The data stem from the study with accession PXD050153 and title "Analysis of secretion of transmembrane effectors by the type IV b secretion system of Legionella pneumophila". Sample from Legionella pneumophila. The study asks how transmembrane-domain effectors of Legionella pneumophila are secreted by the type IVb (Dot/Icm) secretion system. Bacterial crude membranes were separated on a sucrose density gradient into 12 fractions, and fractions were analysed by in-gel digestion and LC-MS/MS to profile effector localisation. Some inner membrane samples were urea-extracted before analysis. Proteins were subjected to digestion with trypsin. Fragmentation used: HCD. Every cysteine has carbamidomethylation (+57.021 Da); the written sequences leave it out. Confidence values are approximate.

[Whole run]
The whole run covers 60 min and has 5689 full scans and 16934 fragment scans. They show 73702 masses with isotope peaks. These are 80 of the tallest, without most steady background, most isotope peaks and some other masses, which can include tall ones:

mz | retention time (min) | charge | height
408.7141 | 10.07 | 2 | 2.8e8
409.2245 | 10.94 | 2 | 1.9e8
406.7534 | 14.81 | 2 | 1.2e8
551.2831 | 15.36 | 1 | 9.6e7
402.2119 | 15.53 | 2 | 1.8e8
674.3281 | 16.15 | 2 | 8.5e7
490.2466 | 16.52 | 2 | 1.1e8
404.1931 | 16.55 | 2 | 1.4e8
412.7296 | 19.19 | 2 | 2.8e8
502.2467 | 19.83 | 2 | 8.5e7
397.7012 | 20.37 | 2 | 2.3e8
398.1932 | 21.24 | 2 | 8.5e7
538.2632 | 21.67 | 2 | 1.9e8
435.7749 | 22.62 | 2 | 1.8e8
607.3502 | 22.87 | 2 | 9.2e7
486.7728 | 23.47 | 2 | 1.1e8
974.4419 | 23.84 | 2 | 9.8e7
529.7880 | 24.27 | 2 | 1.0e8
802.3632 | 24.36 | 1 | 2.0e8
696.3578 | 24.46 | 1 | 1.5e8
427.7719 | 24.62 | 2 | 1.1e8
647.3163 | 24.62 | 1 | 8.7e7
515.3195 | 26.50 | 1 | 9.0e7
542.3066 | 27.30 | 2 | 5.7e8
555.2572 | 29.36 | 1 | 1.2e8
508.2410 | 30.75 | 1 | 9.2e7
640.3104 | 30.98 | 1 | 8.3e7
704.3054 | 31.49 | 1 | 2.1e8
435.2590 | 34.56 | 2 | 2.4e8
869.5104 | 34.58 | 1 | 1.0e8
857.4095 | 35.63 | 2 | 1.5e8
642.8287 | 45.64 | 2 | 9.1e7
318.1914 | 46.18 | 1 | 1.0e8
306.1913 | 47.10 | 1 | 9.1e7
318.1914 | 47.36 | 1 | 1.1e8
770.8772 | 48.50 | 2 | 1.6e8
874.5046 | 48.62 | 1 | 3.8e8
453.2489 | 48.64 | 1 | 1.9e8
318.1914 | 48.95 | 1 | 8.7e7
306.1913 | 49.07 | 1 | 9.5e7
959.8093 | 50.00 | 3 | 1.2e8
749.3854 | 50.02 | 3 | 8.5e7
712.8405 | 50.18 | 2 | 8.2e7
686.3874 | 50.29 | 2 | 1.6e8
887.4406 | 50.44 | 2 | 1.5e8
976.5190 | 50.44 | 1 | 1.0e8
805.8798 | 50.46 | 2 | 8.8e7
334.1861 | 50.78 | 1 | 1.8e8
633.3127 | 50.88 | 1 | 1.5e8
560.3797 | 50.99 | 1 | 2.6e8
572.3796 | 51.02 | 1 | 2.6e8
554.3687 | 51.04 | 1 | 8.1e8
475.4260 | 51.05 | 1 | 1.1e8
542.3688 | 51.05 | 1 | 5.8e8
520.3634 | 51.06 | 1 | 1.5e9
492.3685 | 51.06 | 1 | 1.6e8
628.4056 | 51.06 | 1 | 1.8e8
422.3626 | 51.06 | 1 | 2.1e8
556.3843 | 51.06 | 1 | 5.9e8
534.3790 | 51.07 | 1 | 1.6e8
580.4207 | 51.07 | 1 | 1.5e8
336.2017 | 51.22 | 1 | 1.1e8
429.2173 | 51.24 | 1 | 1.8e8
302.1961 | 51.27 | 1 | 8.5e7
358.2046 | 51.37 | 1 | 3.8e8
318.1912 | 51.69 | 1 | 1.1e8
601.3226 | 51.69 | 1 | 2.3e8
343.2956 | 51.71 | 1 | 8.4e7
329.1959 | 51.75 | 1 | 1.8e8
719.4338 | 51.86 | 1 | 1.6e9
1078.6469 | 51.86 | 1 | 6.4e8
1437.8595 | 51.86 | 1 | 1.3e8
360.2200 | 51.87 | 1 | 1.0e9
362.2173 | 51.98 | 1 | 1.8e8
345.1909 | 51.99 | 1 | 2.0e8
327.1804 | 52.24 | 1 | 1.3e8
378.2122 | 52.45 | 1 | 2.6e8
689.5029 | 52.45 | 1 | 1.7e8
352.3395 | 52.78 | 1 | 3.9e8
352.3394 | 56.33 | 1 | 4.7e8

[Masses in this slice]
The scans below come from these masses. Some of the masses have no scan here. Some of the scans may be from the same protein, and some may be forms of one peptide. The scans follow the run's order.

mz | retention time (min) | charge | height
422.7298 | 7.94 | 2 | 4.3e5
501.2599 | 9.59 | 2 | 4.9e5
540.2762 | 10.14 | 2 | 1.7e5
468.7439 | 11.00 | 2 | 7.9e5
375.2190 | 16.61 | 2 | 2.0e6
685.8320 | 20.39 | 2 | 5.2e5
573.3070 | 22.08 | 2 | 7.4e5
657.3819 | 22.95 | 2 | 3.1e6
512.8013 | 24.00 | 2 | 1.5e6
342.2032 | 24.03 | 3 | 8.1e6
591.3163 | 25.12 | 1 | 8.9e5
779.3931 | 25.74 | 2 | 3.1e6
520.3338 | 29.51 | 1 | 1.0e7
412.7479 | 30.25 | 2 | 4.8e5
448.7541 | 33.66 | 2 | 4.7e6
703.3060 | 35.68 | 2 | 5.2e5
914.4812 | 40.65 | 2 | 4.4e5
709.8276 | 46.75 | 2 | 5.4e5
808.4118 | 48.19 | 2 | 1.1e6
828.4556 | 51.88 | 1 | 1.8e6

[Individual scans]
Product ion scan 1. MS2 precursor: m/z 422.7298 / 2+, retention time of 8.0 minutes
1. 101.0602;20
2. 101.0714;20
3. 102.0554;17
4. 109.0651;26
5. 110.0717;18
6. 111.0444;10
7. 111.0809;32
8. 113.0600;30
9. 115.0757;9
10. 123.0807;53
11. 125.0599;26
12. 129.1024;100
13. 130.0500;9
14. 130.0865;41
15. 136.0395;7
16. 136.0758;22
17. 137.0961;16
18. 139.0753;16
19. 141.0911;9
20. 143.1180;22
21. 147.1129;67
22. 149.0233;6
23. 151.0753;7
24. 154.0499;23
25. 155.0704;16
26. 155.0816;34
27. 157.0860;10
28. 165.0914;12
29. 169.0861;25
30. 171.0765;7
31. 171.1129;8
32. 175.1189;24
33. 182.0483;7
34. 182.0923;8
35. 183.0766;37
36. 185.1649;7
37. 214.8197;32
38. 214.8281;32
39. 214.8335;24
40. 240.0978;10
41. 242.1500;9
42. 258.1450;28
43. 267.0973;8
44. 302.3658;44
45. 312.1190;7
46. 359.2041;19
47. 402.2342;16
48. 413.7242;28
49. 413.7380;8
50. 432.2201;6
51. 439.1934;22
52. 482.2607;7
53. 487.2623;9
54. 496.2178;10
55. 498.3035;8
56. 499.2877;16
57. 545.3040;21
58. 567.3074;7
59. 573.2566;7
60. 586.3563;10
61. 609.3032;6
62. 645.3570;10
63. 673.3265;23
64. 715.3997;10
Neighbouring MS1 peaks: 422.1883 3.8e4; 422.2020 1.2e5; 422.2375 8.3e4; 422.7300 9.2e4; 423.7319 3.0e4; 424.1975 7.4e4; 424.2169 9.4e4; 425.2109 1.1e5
Call: unknown

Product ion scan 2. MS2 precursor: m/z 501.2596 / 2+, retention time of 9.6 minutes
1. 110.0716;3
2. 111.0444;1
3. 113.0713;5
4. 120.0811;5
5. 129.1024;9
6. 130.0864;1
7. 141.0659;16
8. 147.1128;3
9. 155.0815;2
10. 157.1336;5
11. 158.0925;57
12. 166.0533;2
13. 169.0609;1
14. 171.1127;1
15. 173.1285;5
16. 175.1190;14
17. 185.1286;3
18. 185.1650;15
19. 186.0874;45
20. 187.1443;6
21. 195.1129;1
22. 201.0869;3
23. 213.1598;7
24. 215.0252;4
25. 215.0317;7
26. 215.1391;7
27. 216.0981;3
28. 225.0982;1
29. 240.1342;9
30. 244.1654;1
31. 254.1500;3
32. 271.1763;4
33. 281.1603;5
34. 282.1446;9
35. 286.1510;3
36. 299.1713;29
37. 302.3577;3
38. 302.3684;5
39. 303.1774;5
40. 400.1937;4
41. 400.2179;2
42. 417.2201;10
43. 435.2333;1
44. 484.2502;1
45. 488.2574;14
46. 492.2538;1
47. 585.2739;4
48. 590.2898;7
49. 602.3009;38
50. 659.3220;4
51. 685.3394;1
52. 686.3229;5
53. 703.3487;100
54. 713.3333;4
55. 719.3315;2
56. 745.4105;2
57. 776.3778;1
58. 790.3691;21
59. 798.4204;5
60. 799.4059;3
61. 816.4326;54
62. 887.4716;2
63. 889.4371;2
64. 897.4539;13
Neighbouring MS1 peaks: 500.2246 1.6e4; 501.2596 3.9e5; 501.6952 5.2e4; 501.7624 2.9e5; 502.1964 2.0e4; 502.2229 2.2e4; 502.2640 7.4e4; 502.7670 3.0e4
Call: NALTNANQR
How sure: secure, 99%
Alternative assignments: -
Peak annotations: y6 at 703.3487, a2 at 158.0925, y7 at 816.4326, b2 at 186.0874, y5 at 602.3009, b3 at 299.1713, y1 at 175.1190, y4 at 488.2574, y3 at 417.2201, b3-NH3 at 282.1446, int LT at 215.1391, int LT-CO at 187.1443, b3-H2O at 281.1603, int AL-CO at 157.1336, y7-H2O at 798.4204, y2 at 303.1774, y6-NH3 at 686.3229, y3-NH3 at 400.1937, a3 at 271.1763, y5-NH3 at 585.2739, int AL at 185.1286, y2-NH3 at 286.1510, y7-NH3 at 799.4059, int TN at 216.0981, b4 at 400.2179, y8 at 887.4716, b2-NH3 at 169.0609, y8-H2O^2 at 435.2333, precursor-H2O^2 at 492.2538, y6-H2O at 685.3394

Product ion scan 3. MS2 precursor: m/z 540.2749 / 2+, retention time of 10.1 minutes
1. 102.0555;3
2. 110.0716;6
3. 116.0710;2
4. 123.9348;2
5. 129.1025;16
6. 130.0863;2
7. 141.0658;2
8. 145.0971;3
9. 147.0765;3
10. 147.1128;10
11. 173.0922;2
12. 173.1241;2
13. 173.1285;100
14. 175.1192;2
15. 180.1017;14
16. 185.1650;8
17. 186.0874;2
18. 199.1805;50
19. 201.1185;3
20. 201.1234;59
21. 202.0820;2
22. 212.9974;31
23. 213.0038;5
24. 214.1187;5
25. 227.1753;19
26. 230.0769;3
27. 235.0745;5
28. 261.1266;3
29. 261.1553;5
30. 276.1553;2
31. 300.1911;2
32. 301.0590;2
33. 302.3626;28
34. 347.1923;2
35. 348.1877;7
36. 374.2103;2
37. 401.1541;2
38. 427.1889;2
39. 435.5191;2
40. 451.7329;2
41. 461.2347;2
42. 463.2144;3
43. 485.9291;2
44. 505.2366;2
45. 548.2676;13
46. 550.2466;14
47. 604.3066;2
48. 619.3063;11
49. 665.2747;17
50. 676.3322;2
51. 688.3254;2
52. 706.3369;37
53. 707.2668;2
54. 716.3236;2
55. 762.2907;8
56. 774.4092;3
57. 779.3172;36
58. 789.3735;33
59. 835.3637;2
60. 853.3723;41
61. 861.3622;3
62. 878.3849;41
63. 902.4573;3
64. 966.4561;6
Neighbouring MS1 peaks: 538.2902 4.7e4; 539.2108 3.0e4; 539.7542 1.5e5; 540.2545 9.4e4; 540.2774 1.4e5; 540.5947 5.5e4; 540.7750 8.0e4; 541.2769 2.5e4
Call: ILM[Oxidation]SASNAEK
How sure: secure, 99%
Alternative assignments: -
Peak annotations: a2 at 199.1805, y8 at 853.3723, y7 at 706.3369, y8-CH4SO at 789.3735, b2 at 227.1753, y1-H2O at 129.1025, y5 at 548.2676, b6 at 619.3063, y1 at 147.1128, y9 at 966.4561, imm E at 102.0555, y9-CH4SO at 902.4573, y3 at 347.1923, b7-NH3 at 716.3236, b3 at 374.2103, y1-NH3 at 130.0863, y7-H2O at 688.3254, y2 at 276.1553, y8-H2O at 835.3637, y8^2 at 427.1889

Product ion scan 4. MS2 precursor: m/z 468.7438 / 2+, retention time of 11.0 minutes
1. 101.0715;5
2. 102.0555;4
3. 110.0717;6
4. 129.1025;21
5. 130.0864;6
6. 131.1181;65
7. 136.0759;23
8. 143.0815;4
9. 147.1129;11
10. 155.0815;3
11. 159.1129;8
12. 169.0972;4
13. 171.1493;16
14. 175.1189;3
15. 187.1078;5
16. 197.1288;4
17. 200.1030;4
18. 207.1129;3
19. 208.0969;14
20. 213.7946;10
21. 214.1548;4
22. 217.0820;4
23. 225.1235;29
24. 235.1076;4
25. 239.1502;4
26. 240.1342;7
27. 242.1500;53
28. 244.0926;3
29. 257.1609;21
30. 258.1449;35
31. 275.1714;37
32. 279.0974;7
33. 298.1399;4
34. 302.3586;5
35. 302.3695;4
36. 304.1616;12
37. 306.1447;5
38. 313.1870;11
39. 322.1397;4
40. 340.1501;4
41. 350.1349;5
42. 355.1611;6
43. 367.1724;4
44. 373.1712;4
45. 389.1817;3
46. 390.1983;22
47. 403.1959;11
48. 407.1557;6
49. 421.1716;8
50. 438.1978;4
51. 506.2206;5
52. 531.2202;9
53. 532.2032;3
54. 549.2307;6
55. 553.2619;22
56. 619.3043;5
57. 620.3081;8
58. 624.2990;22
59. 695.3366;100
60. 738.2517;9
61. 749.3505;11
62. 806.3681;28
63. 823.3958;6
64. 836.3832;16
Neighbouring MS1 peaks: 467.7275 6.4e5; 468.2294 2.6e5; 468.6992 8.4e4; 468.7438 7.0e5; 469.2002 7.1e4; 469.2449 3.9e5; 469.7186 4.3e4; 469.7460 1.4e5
Call: LQAAYDQK
How sure: secure, 99%
Alternative assignments: -
Peak annotations: y6 at 695.3366, b2 at 242.1500, y2 at 275.1714, y2-NH3 at 258.1449, b2-NH3 at 225.1235, y7-NH3 at 806.3681, imm Y at 136.0759, y5 at 624.2990, y4 at 553.2619, y3 at 390.1983, y2-H2O at 257.1609, y1-H2O at 129.1025, y1 at 147.1129, b3 at 313.1870, y7-H2O^2 at 403.1959, int AAYD at 421.1716, int YD at 279.0974, y7 at 823.3958, y1-NH3 at 130.0864, int YDQ at 407.1557, int AAY at 306.1447, int AYD at 350.1349, imm Q at 101.0715, a2 at 214.1548, y3-NH3 at 373.1712, int AA at 143.0815, int QA at 200.1030, int AY at 235.1076, int DQ at 244.0926, int AY-CO at 207.1129

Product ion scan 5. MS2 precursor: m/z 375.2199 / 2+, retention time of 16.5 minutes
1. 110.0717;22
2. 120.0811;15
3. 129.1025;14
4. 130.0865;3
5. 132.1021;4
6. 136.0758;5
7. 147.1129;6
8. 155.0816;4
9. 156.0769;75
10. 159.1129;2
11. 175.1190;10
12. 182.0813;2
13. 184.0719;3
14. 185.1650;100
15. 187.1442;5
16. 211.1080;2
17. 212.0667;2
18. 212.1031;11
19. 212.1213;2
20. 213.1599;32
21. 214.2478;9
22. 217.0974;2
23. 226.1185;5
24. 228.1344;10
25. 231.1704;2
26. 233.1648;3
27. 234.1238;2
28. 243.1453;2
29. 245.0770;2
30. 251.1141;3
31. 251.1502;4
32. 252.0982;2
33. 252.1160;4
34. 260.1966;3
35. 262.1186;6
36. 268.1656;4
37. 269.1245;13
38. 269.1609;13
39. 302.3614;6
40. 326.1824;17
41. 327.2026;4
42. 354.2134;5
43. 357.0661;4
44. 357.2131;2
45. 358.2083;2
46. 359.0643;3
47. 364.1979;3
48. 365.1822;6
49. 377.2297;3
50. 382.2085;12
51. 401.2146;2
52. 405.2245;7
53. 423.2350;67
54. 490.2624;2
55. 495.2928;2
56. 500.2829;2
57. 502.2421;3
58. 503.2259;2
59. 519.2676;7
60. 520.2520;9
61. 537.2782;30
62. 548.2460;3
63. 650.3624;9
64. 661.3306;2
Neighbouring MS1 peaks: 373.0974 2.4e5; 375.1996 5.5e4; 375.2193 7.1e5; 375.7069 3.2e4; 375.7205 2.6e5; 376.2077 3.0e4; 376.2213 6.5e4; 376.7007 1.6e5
Call: VLNPGLH
How sure: secure, 99%
Alternative assignments: -
Peak annotations: a2 at 185.1650, y1 at 156.0769, y4 at 423.2350, b2 at 213.1599, y5 at 537.2782, imm H at 110.0717, y3 at 326.1824, int NPG at 269.1245, y2 at 269.1609, int LNPG at 382.2085, int NP at 212.1031, int LN at 228.1344, y5-NH3 at 520.2520, y6 at 650.3624, y4-H2O at 405.2245, int PGL at 268.1656, y2-H2O at 251.1502, int PG at 155.0816, b3 at 327.2026, y4^2 at 212.1213

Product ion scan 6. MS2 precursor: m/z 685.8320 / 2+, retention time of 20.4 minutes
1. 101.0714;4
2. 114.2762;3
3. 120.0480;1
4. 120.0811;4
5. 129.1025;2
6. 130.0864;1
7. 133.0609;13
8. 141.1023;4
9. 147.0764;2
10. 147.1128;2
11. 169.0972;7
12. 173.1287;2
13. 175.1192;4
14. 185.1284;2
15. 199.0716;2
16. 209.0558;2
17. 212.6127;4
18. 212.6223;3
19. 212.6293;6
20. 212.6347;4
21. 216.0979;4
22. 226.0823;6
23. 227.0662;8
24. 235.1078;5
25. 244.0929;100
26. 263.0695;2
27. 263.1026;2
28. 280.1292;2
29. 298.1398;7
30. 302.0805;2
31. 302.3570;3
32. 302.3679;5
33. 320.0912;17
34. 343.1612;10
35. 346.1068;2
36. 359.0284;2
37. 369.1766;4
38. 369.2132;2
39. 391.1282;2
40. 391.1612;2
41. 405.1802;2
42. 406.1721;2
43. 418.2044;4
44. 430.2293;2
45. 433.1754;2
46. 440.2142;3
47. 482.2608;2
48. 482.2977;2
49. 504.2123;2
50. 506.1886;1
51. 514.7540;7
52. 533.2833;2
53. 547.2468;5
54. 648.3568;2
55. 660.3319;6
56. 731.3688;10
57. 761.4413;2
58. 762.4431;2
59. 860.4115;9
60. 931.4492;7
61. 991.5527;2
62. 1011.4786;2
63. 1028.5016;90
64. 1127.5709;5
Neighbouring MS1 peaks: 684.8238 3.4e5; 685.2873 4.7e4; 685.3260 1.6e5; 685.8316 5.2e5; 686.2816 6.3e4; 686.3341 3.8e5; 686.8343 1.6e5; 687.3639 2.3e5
Call: DQVPAEAIENER
How sure: secure, 99%
Alternative assignments: -
Peak annotations: b2 at 244.0929, y9 at 1028.5016, b3 at 343.1612, y6 at 731.3688, y7 at 860.4115, b2-NH3 at 227.0662, y9^2 at 514.7540, int PA at 169.0972, int PAE at 298.1398, y8 at 931.4492, y5 at 660.3319, b2-H2O at 226.0823, y10 at 1127.5709, y4 at 547.2468, y1 at 175.1192, int PAEA at 369.1766, a2 at 216.0979, imm Q at 101.0714, y3 at 418.2044, int PA-CO at 141.1023, b4 at 440.2142, int PAE-H2O at 280.1292, int PAEAI at 482.2608, int AI at 185.1284, y9-NH3 at 1011.4786

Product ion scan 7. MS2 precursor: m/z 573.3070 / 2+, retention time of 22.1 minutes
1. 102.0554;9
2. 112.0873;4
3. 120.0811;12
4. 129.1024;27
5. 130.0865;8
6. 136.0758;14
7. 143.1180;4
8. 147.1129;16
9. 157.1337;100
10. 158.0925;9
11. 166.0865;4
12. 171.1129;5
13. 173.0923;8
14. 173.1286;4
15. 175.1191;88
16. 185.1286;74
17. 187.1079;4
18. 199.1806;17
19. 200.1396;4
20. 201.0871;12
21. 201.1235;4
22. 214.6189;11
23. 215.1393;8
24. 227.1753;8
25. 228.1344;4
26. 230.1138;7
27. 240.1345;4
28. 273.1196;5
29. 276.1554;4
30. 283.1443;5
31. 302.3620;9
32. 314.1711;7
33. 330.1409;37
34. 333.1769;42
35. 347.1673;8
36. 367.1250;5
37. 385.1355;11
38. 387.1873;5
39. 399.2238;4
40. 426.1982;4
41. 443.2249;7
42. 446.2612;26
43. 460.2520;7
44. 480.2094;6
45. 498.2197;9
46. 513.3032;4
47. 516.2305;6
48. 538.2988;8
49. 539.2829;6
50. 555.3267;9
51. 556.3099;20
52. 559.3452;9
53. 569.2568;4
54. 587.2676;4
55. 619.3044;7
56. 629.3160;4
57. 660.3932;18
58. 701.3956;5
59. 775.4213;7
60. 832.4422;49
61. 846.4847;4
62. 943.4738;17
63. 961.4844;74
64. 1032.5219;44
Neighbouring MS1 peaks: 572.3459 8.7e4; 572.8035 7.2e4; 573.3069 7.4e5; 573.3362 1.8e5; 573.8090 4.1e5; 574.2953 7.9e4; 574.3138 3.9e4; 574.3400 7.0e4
Call: LAEGDTLIGEK
How sure: secure, 99%
Alternative assignments: -
Peak annotations: a2 at 157.1337, b2 at 185.1286, y9 at 961.4844, y8 at 832.4422, y10 at 1032.5219, y3 at 333.1769, y1-H2O at 129.1024, y4 at 446.2612, y6 at 660.3932, int LI-CO at 199.1806, y9-H2O at 943.4738, y1 at 147.1129, int AE at 201.0871, y5 at 559.3452, imm E at 102.0554, int LI at 227.1753, y1-NH3 at 130.0865, int AE-CO at 173.0923, int TL at 215.1393, y7 at 775.4213, b3 at 314.1711, int GDTL at 387.1873, int IG at 171.1129, int IG-CO at 143.1180, y2 at 276.1554, b6-H2O at 569.2568, b6 at 587.2676

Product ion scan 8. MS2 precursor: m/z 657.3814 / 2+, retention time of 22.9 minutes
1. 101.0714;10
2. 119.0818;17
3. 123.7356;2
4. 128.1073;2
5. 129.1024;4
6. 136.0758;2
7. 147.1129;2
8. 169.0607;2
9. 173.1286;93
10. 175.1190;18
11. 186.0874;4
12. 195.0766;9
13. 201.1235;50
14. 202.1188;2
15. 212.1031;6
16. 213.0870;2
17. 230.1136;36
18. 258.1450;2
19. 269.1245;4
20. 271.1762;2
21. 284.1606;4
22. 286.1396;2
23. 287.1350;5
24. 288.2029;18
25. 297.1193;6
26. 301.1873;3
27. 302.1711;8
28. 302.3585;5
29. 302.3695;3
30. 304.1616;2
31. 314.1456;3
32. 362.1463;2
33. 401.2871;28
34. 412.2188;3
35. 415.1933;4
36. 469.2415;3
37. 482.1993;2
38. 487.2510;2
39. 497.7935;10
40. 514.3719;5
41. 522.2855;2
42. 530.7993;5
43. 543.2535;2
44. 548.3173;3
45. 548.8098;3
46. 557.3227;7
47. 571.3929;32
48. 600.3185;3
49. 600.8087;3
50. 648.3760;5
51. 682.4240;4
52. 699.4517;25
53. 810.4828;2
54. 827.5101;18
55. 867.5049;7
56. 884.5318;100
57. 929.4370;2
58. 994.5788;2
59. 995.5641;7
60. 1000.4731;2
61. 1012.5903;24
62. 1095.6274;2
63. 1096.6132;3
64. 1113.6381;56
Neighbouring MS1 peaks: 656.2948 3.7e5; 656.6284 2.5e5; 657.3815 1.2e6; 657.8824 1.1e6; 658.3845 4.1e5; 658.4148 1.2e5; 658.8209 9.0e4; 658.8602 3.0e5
Call: TVTQGQQGIILR
How sure: secure, 99%
Alternative assignments: -
Peak annotations: y8 at 884.5318, a2 at 173.1286, y10 at 1113.6381, b2 at 201.1235, int TQ at 230.1136, y5 at 571.3929, y3 at 401.2871, y6 at 699.4517, y9 at 1012.5903, y1 at 175.1190, y7 at 827.5101, y2 at 288.2029, imm Q at 101.0714, b3 at 302.1711, y9-NH3 at 995.5641, y8-NH3 at 867.5049, y10^2 at 557.3227, int TQ-H2O at 212.1031, precursor-H2O^2 at 648.3760, int TQG at 287.1350, y4 at 514.3719, int QG at 186.0874, int TQGQ at 415.1933, b3-H2O at 284.1606, int TQG-H2O at 269.1245, y6-NH3 at 682.4240, y10-NH3 at 1096.6132, y10-H2O^2 at 548.3173, b4-H2O at 412.2188, int QGQ at 314.1456, y10-NH3^2 at 548.8098, b5-H2O at 469.2415, int TQ-CO at 202.1188, y7-NH3 at 810.4828, y2-NH3 at 271.1762, b5 at 487.2510, y10-H2O at 1095.6274

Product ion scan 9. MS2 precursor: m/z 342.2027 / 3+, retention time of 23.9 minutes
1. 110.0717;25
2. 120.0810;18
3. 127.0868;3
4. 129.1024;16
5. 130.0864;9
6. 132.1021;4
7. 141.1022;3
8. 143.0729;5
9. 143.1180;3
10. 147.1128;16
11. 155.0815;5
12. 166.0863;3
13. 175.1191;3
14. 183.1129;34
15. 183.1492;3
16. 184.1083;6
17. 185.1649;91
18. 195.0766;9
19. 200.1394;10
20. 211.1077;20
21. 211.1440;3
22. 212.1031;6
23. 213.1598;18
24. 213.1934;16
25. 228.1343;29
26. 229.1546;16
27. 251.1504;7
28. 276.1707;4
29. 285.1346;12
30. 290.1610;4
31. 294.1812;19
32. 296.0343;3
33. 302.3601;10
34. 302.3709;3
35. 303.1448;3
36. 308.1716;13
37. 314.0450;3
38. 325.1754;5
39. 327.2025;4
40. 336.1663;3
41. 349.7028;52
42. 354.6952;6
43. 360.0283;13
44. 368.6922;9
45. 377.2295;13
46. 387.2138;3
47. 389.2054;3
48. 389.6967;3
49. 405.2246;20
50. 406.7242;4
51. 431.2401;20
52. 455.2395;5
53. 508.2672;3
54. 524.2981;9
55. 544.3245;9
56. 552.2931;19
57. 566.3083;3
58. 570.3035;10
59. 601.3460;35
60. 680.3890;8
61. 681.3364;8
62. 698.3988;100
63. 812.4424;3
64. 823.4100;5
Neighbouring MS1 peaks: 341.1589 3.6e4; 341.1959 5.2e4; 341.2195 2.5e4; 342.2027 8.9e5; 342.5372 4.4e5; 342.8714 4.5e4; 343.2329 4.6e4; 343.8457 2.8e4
Relative to scan 5, this peptide measures about 275.16 Da heavier. The peaks in common include scan 5's b2 and b3. Moved by the same mass, divided by the ion's charge: that scan's y1 to 431.2401 (y3 here), y2 to 544.3245 (y4 here), y3 to 601.3460 (y5 here), y4 to 698.3988 (y6 here), y4^2 to 349.7028 (y6^2 here).
Call: VLNPGLHFK
How sure: secure, 99%
Alternative assignments: -
Peak annotations: y6 at 698.3988, a2 at 185.1649, y6^2 at 349.7028, y5 at 601.3460, int LN at 228.1343, imm H at 110.0717, y3 at 431.2401, int PGLH at 405.2246, y2 at 294.1812, int PGLHF at 552.2931, imm F at 120.0810, b2 at 213.1598, y1 at 147.1128, y1-H2O at 129.1024, int GLH at 308.1716, int HF at 285.1346, int LN-CO at 200.1394, y4 at 544.3245, y1-NH3 at 130.0864, int LH at 251.1504, int NP-CO at 184.1083, int NP at 212.1031, int GLHF at 455.2395, int PG at 155.0815, b3 at 327.2025, y2-H2O at 276.1707, y7^2 at 406.7242, y7 at 812.4424, int PG-CO at 127.0868

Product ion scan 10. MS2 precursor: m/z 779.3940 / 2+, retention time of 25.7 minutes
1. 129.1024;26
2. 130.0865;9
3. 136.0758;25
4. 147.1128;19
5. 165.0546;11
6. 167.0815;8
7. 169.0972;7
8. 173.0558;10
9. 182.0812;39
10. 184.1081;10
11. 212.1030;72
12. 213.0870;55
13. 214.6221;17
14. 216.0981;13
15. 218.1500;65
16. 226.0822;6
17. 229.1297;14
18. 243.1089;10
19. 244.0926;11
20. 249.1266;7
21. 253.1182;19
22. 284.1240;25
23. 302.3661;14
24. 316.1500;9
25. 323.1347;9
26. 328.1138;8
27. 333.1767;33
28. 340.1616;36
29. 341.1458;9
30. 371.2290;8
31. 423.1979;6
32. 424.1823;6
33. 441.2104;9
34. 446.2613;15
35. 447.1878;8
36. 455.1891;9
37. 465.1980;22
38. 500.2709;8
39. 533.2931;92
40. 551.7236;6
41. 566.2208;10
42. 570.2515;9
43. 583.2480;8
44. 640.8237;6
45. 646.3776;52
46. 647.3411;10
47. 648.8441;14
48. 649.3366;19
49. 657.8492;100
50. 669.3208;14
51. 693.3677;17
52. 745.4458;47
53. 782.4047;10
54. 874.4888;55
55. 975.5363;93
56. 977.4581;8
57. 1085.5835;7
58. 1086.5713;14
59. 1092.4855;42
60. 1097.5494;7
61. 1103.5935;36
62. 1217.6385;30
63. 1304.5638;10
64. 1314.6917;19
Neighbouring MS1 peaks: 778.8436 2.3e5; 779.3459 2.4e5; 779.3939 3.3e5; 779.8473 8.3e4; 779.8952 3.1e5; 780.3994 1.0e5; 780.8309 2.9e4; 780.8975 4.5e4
Call: GDAPNQTEVISLDAK
How sure: secure, 99%
Alternative assignments: -
Peak annotations: y12^2 at 657.8492, y9 at 975.5363, y5 at 533.2931, int PN at 212.1030, y2 at 218.1500, y8 at 874.4888, y6 at 646.3776, y7 at 745.4458, int PNQ at 340.1616, y10 at 1103.5935, y3 at 333.1767, y11 at 1217.6385, y1-H2O at 129.1024, int DAP at 284.1240, y12-NH3^2 at 649.3366, y1 at 147.1128, y12 at 1314.6917, y13^2 at 693.3677, y4 at 446.2613, int PNQTEV at 669.3208, y12-H2O^2 at 648.8441, y10-NH3 at 1086.5713, a3 at 216.0981, b3 at 244.0926, b2 at 173.0558, b6-NH3 at 566.2208, int PN-CO at 184.1081, int NQ at 243.1089, b4 at 341.1458, b5 at 455.1891, int PNQT at 441.2104, int PNQTE at 570.2515, b4-H2O at 323.1347, y1-NH3 at 130.0865, y3-NH3 at 316.1500, b6 at 583.2480, y10-H2O at 1085.5835, int AP at 169.0972, b3-H2O at 226.0822

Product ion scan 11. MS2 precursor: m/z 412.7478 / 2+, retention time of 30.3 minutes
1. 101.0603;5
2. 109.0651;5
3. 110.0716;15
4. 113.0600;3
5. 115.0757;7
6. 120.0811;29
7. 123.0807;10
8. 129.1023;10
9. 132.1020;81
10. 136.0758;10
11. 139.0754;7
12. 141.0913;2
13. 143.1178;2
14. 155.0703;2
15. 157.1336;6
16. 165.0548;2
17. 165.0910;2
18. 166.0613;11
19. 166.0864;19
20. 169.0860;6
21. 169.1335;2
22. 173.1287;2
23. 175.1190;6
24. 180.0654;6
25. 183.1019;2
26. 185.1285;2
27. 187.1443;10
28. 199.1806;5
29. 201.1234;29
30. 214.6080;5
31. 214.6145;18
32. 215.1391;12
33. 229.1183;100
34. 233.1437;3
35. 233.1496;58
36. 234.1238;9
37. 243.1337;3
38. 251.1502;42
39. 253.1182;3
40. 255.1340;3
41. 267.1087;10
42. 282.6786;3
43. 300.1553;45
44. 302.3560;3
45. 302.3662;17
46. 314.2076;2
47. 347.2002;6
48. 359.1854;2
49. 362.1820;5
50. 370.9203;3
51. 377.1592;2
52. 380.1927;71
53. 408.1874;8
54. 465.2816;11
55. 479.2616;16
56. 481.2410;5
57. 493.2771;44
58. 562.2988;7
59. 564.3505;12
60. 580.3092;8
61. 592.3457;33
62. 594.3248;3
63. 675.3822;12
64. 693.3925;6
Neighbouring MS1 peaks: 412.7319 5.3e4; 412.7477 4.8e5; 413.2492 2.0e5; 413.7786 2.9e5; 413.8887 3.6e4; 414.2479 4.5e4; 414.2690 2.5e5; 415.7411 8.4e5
Call: IHEIVTL
How sure: secure, 98%
Alternative assignments: -
Peak annotations: y1 at 132.1020, b3 at 380.1927, y2 at 233.1496, b4 at 493.2771, b2 at 251.1502, b5 at 592.3457, int VT at 201.1234, int HEIV at 479.2616, imm H at 110.0716, a5 at 564.3505, y2-H2O at 215.1391, b6-H2O at 675.3822, a4 at 465.2816, int HE at 267.1087, b6 at 693.3925, b6^2 at 347.2002, b3-H2O at 362.1820, int EI at 243.1337, y3-H2O at 314.2076, int VT-CO at 173.1287

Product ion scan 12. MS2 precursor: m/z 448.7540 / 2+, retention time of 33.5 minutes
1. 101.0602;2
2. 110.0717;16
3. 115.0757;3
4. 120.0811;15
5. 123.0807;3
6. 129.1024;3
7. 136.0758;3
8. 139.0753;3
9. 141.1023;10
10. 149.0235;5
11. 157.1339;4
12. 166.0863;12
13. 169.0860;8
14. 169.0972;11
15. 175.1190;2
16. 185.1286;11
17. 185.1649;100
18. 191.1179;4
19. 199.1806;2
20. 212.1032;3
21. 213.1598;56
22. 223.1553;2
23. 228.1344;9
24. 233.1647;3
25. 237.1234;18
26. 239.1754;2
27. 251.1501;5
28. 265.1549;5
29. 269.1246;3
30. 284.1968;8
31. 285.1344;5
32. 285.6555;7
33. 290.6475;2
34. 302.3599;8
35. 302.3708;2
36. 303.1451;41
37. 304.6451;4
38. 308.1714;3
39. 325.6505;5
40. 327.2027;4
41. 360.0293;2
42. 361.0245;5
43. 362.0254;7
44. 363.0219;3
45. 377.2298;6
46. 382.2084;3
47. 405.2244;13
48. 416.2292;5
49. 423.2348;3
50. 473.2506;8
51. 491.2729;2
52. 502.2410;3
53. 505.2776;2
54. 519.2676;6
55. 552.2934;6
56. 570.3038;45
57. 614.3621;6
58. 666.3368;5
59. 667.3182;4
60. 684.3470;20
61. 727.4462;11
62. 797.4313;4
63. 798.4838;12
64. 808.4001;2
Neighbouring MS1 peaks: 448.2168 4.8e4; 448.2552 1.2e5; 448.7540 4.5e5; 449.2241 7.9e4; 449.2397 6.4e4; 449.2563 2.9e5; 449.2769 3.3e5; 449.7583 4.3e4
Against scan 9, the neutral mass is about 128.09 Da lighter. Recurring here: scan 9's b2 and b3. Moved by the same mass: scan 9's y2 to 166.0863 (y1 here), y3 to 303.1451 (y2 here), y4 to 416.2292 (y3 here), y5 to 473.2506 (y4 here), y6 to 570.3038 (y5 here).
Call: VLNPGLHF
How sure: secure, 99%
Alternative assignments: -
Peak annotations: a2 at 185.1649, b2 at 213.1598, y5 at 570.3038, y2 at 303.1451, y6 at 684.3470, imm H at 110.0717, imm F at 120.0811, int PGLH at 405.2244, y1 at 166.0863, int LN at 228.1344, y4 at 473.2506, y5^2 at 285.6555, y2-H2O at 285.1344, int LH at 251.1501, y3 at 416.2292, y6-NH3 at 667.3182, y7 at 797.4313, b3 at 327.2027, int NP at 212.1032, int LNPG at 382.2084, int GLH at 308.1714, int NPG at 269.1246, int LH-CO at 223.1553

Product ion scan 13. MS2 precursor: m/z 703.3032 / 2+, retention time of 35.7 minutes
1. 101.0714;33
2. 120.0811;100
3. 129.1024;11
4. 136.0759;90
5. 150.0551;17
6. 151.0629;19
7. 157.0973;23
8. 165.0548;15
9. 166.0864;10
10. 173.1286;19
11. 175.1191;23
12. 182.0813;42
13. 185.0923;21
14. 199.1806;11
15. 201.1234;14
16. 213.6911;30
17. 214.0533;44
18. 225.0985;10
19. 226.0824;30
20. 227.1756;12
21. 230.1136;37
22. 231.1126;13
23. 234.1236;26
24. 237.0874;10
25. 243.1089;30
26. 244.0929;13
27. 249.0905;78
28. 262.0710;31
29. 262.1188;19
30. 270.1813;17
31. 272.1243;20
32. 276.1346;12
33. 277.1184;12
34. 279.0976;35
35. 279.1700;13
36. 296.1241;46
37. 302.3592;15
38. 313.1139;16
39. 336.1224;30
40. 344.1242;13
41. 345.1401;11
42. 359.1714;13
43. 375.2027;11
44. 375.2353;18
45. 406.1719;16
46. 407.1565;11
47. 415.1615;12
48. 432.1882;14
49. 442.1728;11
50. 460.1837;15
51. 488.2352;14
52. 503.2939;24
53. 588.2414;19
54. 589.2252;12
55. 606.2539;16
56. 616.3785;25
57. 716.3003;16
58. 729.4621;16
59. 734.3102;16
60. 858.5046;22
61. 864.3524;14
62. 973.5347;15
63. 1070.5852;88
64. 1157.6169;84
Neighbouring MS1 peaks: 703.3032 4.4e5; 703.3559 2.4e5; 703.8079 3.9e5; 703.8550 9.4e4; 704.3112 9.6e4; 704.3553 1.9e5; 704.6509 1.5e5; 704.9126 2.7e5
Call: QNSFEQFTQNY
How sure: secure, 99%
Alternative assignments: -
Peak annotations: imm F at 120.0811, imm Y at 136.0759, y2 at 296.1241, y1 at 182.0813, y2-NH3 at 279.0976, a1 at 101.0714, b2 at 243.1089, b2-NH3 at 226.0824, b5-H2O at 588.2414, b6-H2O at 716.3003, y3-H2O at 406.1719, b6 at 734.3102, b5 at 606.2539, b3-NH3 at 313.1139, b4-NH3 at 460.1837, b7-NH3 at 864.3524, b5-NH3 at 589.2252, y3-NH3 at 407.1565, b2-H2O at 225.0985

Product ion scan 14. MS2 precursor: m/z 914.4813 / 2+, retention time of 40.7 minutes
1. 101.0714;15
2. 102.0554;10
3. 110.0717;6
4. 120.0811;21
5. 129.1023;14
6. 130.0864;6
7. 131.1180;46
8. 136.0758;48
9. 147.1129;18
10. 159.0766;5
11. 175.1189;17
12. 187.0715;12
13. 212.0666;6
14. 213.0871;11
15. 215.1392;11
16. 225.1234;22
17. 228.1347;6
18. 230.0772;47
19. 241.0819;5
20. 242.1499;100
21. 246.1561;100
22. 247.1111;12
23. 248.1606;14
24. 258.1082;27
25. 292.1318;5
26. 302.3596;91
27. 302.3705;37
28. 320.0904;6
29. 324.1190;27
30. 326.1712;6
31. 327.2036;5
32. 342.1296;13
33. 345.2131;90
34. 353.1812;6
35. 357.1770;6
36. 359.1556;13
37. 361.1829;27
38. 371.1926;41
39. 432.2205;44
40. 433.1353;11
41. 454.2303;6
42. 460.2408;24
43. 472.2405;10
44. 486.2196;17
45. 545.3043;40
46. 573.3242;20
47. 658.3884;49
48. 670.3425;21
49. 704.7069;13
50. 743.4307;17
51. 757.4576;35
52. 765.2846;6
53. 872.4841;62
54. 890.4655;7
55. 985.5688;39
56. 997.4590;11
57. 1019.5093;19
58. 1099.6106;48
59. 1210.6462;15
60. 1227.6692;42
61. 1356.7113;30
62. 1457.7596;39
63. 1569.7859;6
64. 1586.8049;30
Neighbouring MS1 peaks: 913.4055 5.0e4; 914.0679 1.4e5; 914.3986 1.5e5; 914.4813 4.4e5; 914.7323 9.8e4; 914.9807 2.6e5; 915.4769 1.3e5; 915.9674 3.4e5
Call: LQETEQNLDVLLADAR
How sure: secure, 99%
Alternative assignments: -
Peak annotations: b2 at 242.1499, y2 at 246.1561, y8 at 872.4841, y6 at 658.3884, y10 at 1099.6106, y4 at 432.2205, y11 at 1227.6692, b3 at 371.1926, y5 at 545.3043, y9 at 985.5688, y13 at 1457.7596, y7 at 757.4576, y12 at 1356.7113, y14 at 1586.8049, int QE at 258.1082, y3 at 361.1829, b2-NH3 at 225.1234, y12-NH3^2 at 670.3425, y1 at 175.1189, imm Q at 101.0714, y11-NH3 at 1210.6462, int QET at 359.1556, int AD at 187.0715, imm E at 102.0554, b4 at 472.2405, int NL at 228.1347, y14-NH3 at 1569.7859, b3-H2O at 353.1812, b4-H2O at 454.2303, int AD-CO at 159.0766
Likely co-fragmented peptide: DNYGFNAATGEYGDM[Oxidation]VEM[Oxidation]GILDPTK/3 at m/z 914.07, with y1 at 147.1129, b2 at 230.0772, y2 at 248.1606, y3 at 345.2131, y4 at 460.2408, y5 at 573.3242, y7 at 743.4307, y8 at 890.4655, y9 at 1019.5093

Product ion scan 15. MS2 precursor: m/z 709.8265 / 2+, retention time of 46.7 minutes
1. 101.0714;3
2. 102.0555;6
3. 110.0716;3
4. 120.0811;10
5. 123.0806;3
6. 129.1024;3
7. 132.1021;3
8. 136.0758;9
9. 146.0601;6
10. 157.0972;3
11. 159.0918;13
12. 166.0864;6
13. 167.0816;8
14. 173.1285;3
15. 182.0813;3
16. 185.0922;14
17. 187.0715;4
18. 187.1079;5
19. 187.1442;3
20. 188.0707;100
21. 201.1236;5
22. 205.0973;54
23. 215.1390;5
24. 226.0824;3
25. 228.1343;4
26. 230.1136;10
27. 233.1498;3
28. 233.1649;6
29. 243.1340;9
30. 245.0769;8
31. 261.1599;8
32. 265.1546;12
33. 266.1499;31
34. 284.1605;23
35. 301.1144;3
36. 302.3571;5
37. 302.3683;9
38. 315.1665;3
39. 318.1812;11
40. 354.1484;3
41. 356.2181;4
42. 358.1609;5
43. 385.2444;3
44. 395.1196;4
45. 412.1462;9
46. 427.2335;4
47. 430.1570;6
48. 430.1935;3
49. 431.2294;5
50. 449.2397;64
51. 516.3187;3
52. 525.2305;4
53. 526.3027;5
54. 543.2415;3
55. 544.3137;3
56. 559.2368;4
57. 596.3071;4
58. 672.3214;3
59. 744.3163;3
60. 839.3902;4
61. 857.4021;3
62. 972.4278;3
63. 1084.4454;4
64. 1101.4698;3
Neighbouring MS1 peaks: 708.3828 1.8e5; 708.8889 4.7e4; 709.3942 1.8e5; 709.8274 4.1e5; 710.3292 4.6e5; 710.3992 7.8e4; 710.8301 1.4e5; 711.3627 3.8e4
Call: ENGEISNLDEIW
How sure: favoured, 75%
Alternative assignments: ENGELSNLDEIW, outside chance, 20%
Leucine and isoleucine cannot be told apart here.
Peak annotations (first sequence): y1 at 205.0973, imm W at 159.0918, y2 at 318.1812, b4-H2O at 412.1462, b4 at 430.1570, a1 at 102.0555, int LDE at 358.1609, b5-H2O at 525.2305, b8-H2O at 839.3902, b10-NH3 at 1084.4454, b10 at 1101.4698, b3 at 301.1144, int ISN at 315.1665, b7 at 744.3163, int SNLD at 430.1935, b8 at 857.4021, b9 at 972.4278, b2-H2O at 226.0824, b5 at 543.2415

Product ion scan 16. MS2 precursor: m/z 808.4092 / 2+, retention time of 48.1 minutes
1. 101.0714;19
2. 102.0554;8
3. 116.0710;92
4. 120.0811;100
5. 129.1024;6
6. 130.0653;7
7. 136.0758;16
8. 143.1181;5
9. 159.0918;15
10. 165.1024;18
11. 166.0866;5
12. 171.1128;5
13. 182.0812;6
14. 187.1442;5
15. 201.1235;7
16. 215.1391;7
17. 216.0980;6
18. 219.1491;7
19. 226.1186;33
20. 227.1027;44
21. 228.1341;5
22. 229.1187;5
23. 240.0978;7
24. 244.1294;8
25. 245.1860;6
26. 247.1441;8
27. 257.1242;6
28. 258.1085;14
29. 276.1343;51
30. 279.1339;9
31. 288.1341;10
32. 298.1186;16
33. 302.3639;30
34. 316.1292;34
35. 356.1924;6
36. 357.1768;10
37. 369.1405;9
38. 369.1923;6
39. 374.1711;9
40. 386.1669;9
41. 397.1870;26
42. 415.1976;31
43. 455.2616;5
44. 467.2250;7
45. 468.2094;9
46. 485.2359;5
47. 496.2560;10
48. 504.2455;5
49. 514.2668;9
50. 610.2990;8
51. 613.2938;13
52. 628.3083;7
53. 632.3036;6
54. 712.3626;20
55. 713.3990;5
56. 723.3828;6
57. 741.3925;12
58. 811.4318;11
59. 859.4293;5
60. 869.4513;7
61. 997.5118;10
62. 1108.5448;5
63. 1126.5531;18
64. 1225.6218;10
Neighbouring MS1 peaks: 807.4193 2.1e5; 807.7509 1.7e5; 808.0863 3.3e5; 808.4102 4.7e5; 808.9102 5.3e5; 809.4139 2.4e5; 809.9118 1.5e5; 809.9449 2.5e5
Call: EWVVGGIQQEVFQP
How sure: secure, 99%
Alternative assignments: -
Peak annotations: imm F at 120.0811, y1 at 116.0710, int FQ at 276.1343, y2-NH3 at 227.1027, b2 at 316.1292, y2-H2O at 226.1186, b3 at 415.1976, b3-H2O at 397.1870, imm Q at 101.0714, b10 at 1126.5531, b2-H2O at 298.1186, imm W at 159.0918, int QE at 258.1085, b7 at 741.3925, a2 at 288.1341, int QEV at 357.1768, b4-H2O at 496.2560, b9 at 997.5118, b11 at 1225.6218, b4 at 514.2668, int QQE at 386.1669, y3-NH3 at 374.1711, int VF at 247.1441, b6-H2O at 610.2990, y2 at 244.1294, a1 at 102.0554, b6 at 628.3083, int VF-CO at 219.1491, int QE-H2O at 240.0978, b8 at 869.4513, int EV-CO at 201.1235, b7-H2O at 723.3828, int QQ at 257.1242, int GGIQ at 356.1924, int GI at 171.1128, int QEVF at 504.2455, int QQEV at 485.2359, int EV at 229.1187, int GI-CO at 143.1181, b10-H2O at 1108.5448, int GGI at 228.1341, a7 at 713.3990

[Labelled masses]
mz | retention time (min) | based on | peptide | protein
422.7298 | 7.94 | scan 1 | unlabelled | -
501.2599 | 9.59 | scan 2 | NALTNANQR | feoB
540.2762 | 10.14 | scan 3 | ILM[Oxidation]SASNAEK | paaJ
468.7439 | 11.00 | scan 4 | LQAAYDQK | Tim44-like domain-containing protein (A0A128NSE3)
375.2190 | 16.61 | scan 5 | VLNPGLH | hflC
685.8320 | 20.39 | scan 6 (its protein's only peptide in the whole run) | DQVPAEAIENER | tsf (rests on one peptide)
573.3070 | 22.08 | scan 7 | LAEGDTLIGEK | feoB
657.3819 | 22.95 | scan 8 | TVTQGQQGIILR | hflC
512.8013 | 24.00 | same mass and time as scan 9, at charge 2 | VLNPGLHFK | hflC
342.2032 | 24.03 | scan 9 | VLNPGLHFK | hflC
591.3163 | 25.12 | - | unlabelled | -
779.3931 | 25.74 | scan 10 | GDAPNQTEVISLDAK | Tim44-like domain-containing protein (A0A128NSE3)
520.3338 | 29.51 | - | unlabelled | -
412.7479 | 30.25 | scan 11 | IHEIVTL | feoB
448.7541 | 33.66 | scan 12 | VLNPGLHF | hflC
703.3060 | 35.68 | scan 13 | QNSFEQFTQNY | Tim44-like domain-containing protein (A0A128NSE3)
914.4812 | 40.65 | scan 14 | LQETEQNLDVLLADAR | feoB
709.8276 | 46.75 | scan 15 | ENGEISNLDEIW (I or L uncertain) | Tim44-like domain-containing protein (A0A128NSE3)
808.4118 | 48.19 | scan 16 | EWVVGGIQQEVFQP | Tim44-like domain-containing protein (A0A128NSE3)
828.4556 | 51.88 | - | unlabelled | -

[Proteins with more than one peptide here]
- Scans 2, 7, 11 and 14: 4 peptides of Fe(2+) transporter FeoB (feoB, Q8GNS3). These scans cover residues 19-27, 207-217, 227-242 and 246-252 of its 751 residues.
- Scans 4, 10, 13, 15 and 16: 5 peptides of Tim44-like domain-containing protein (NCTC12000_02818, A0A128NSE3). These scans cover residues 124-134, 167-174, 199-213, 236-247 and 257-270 of its 270 residues.
- Scans 5, 8, 9 and 12: 4 peptides of Protein HflC (hflC, A0A2S6FBK2). These scans cover residues 27-38 and 53-61 of its 306 residues.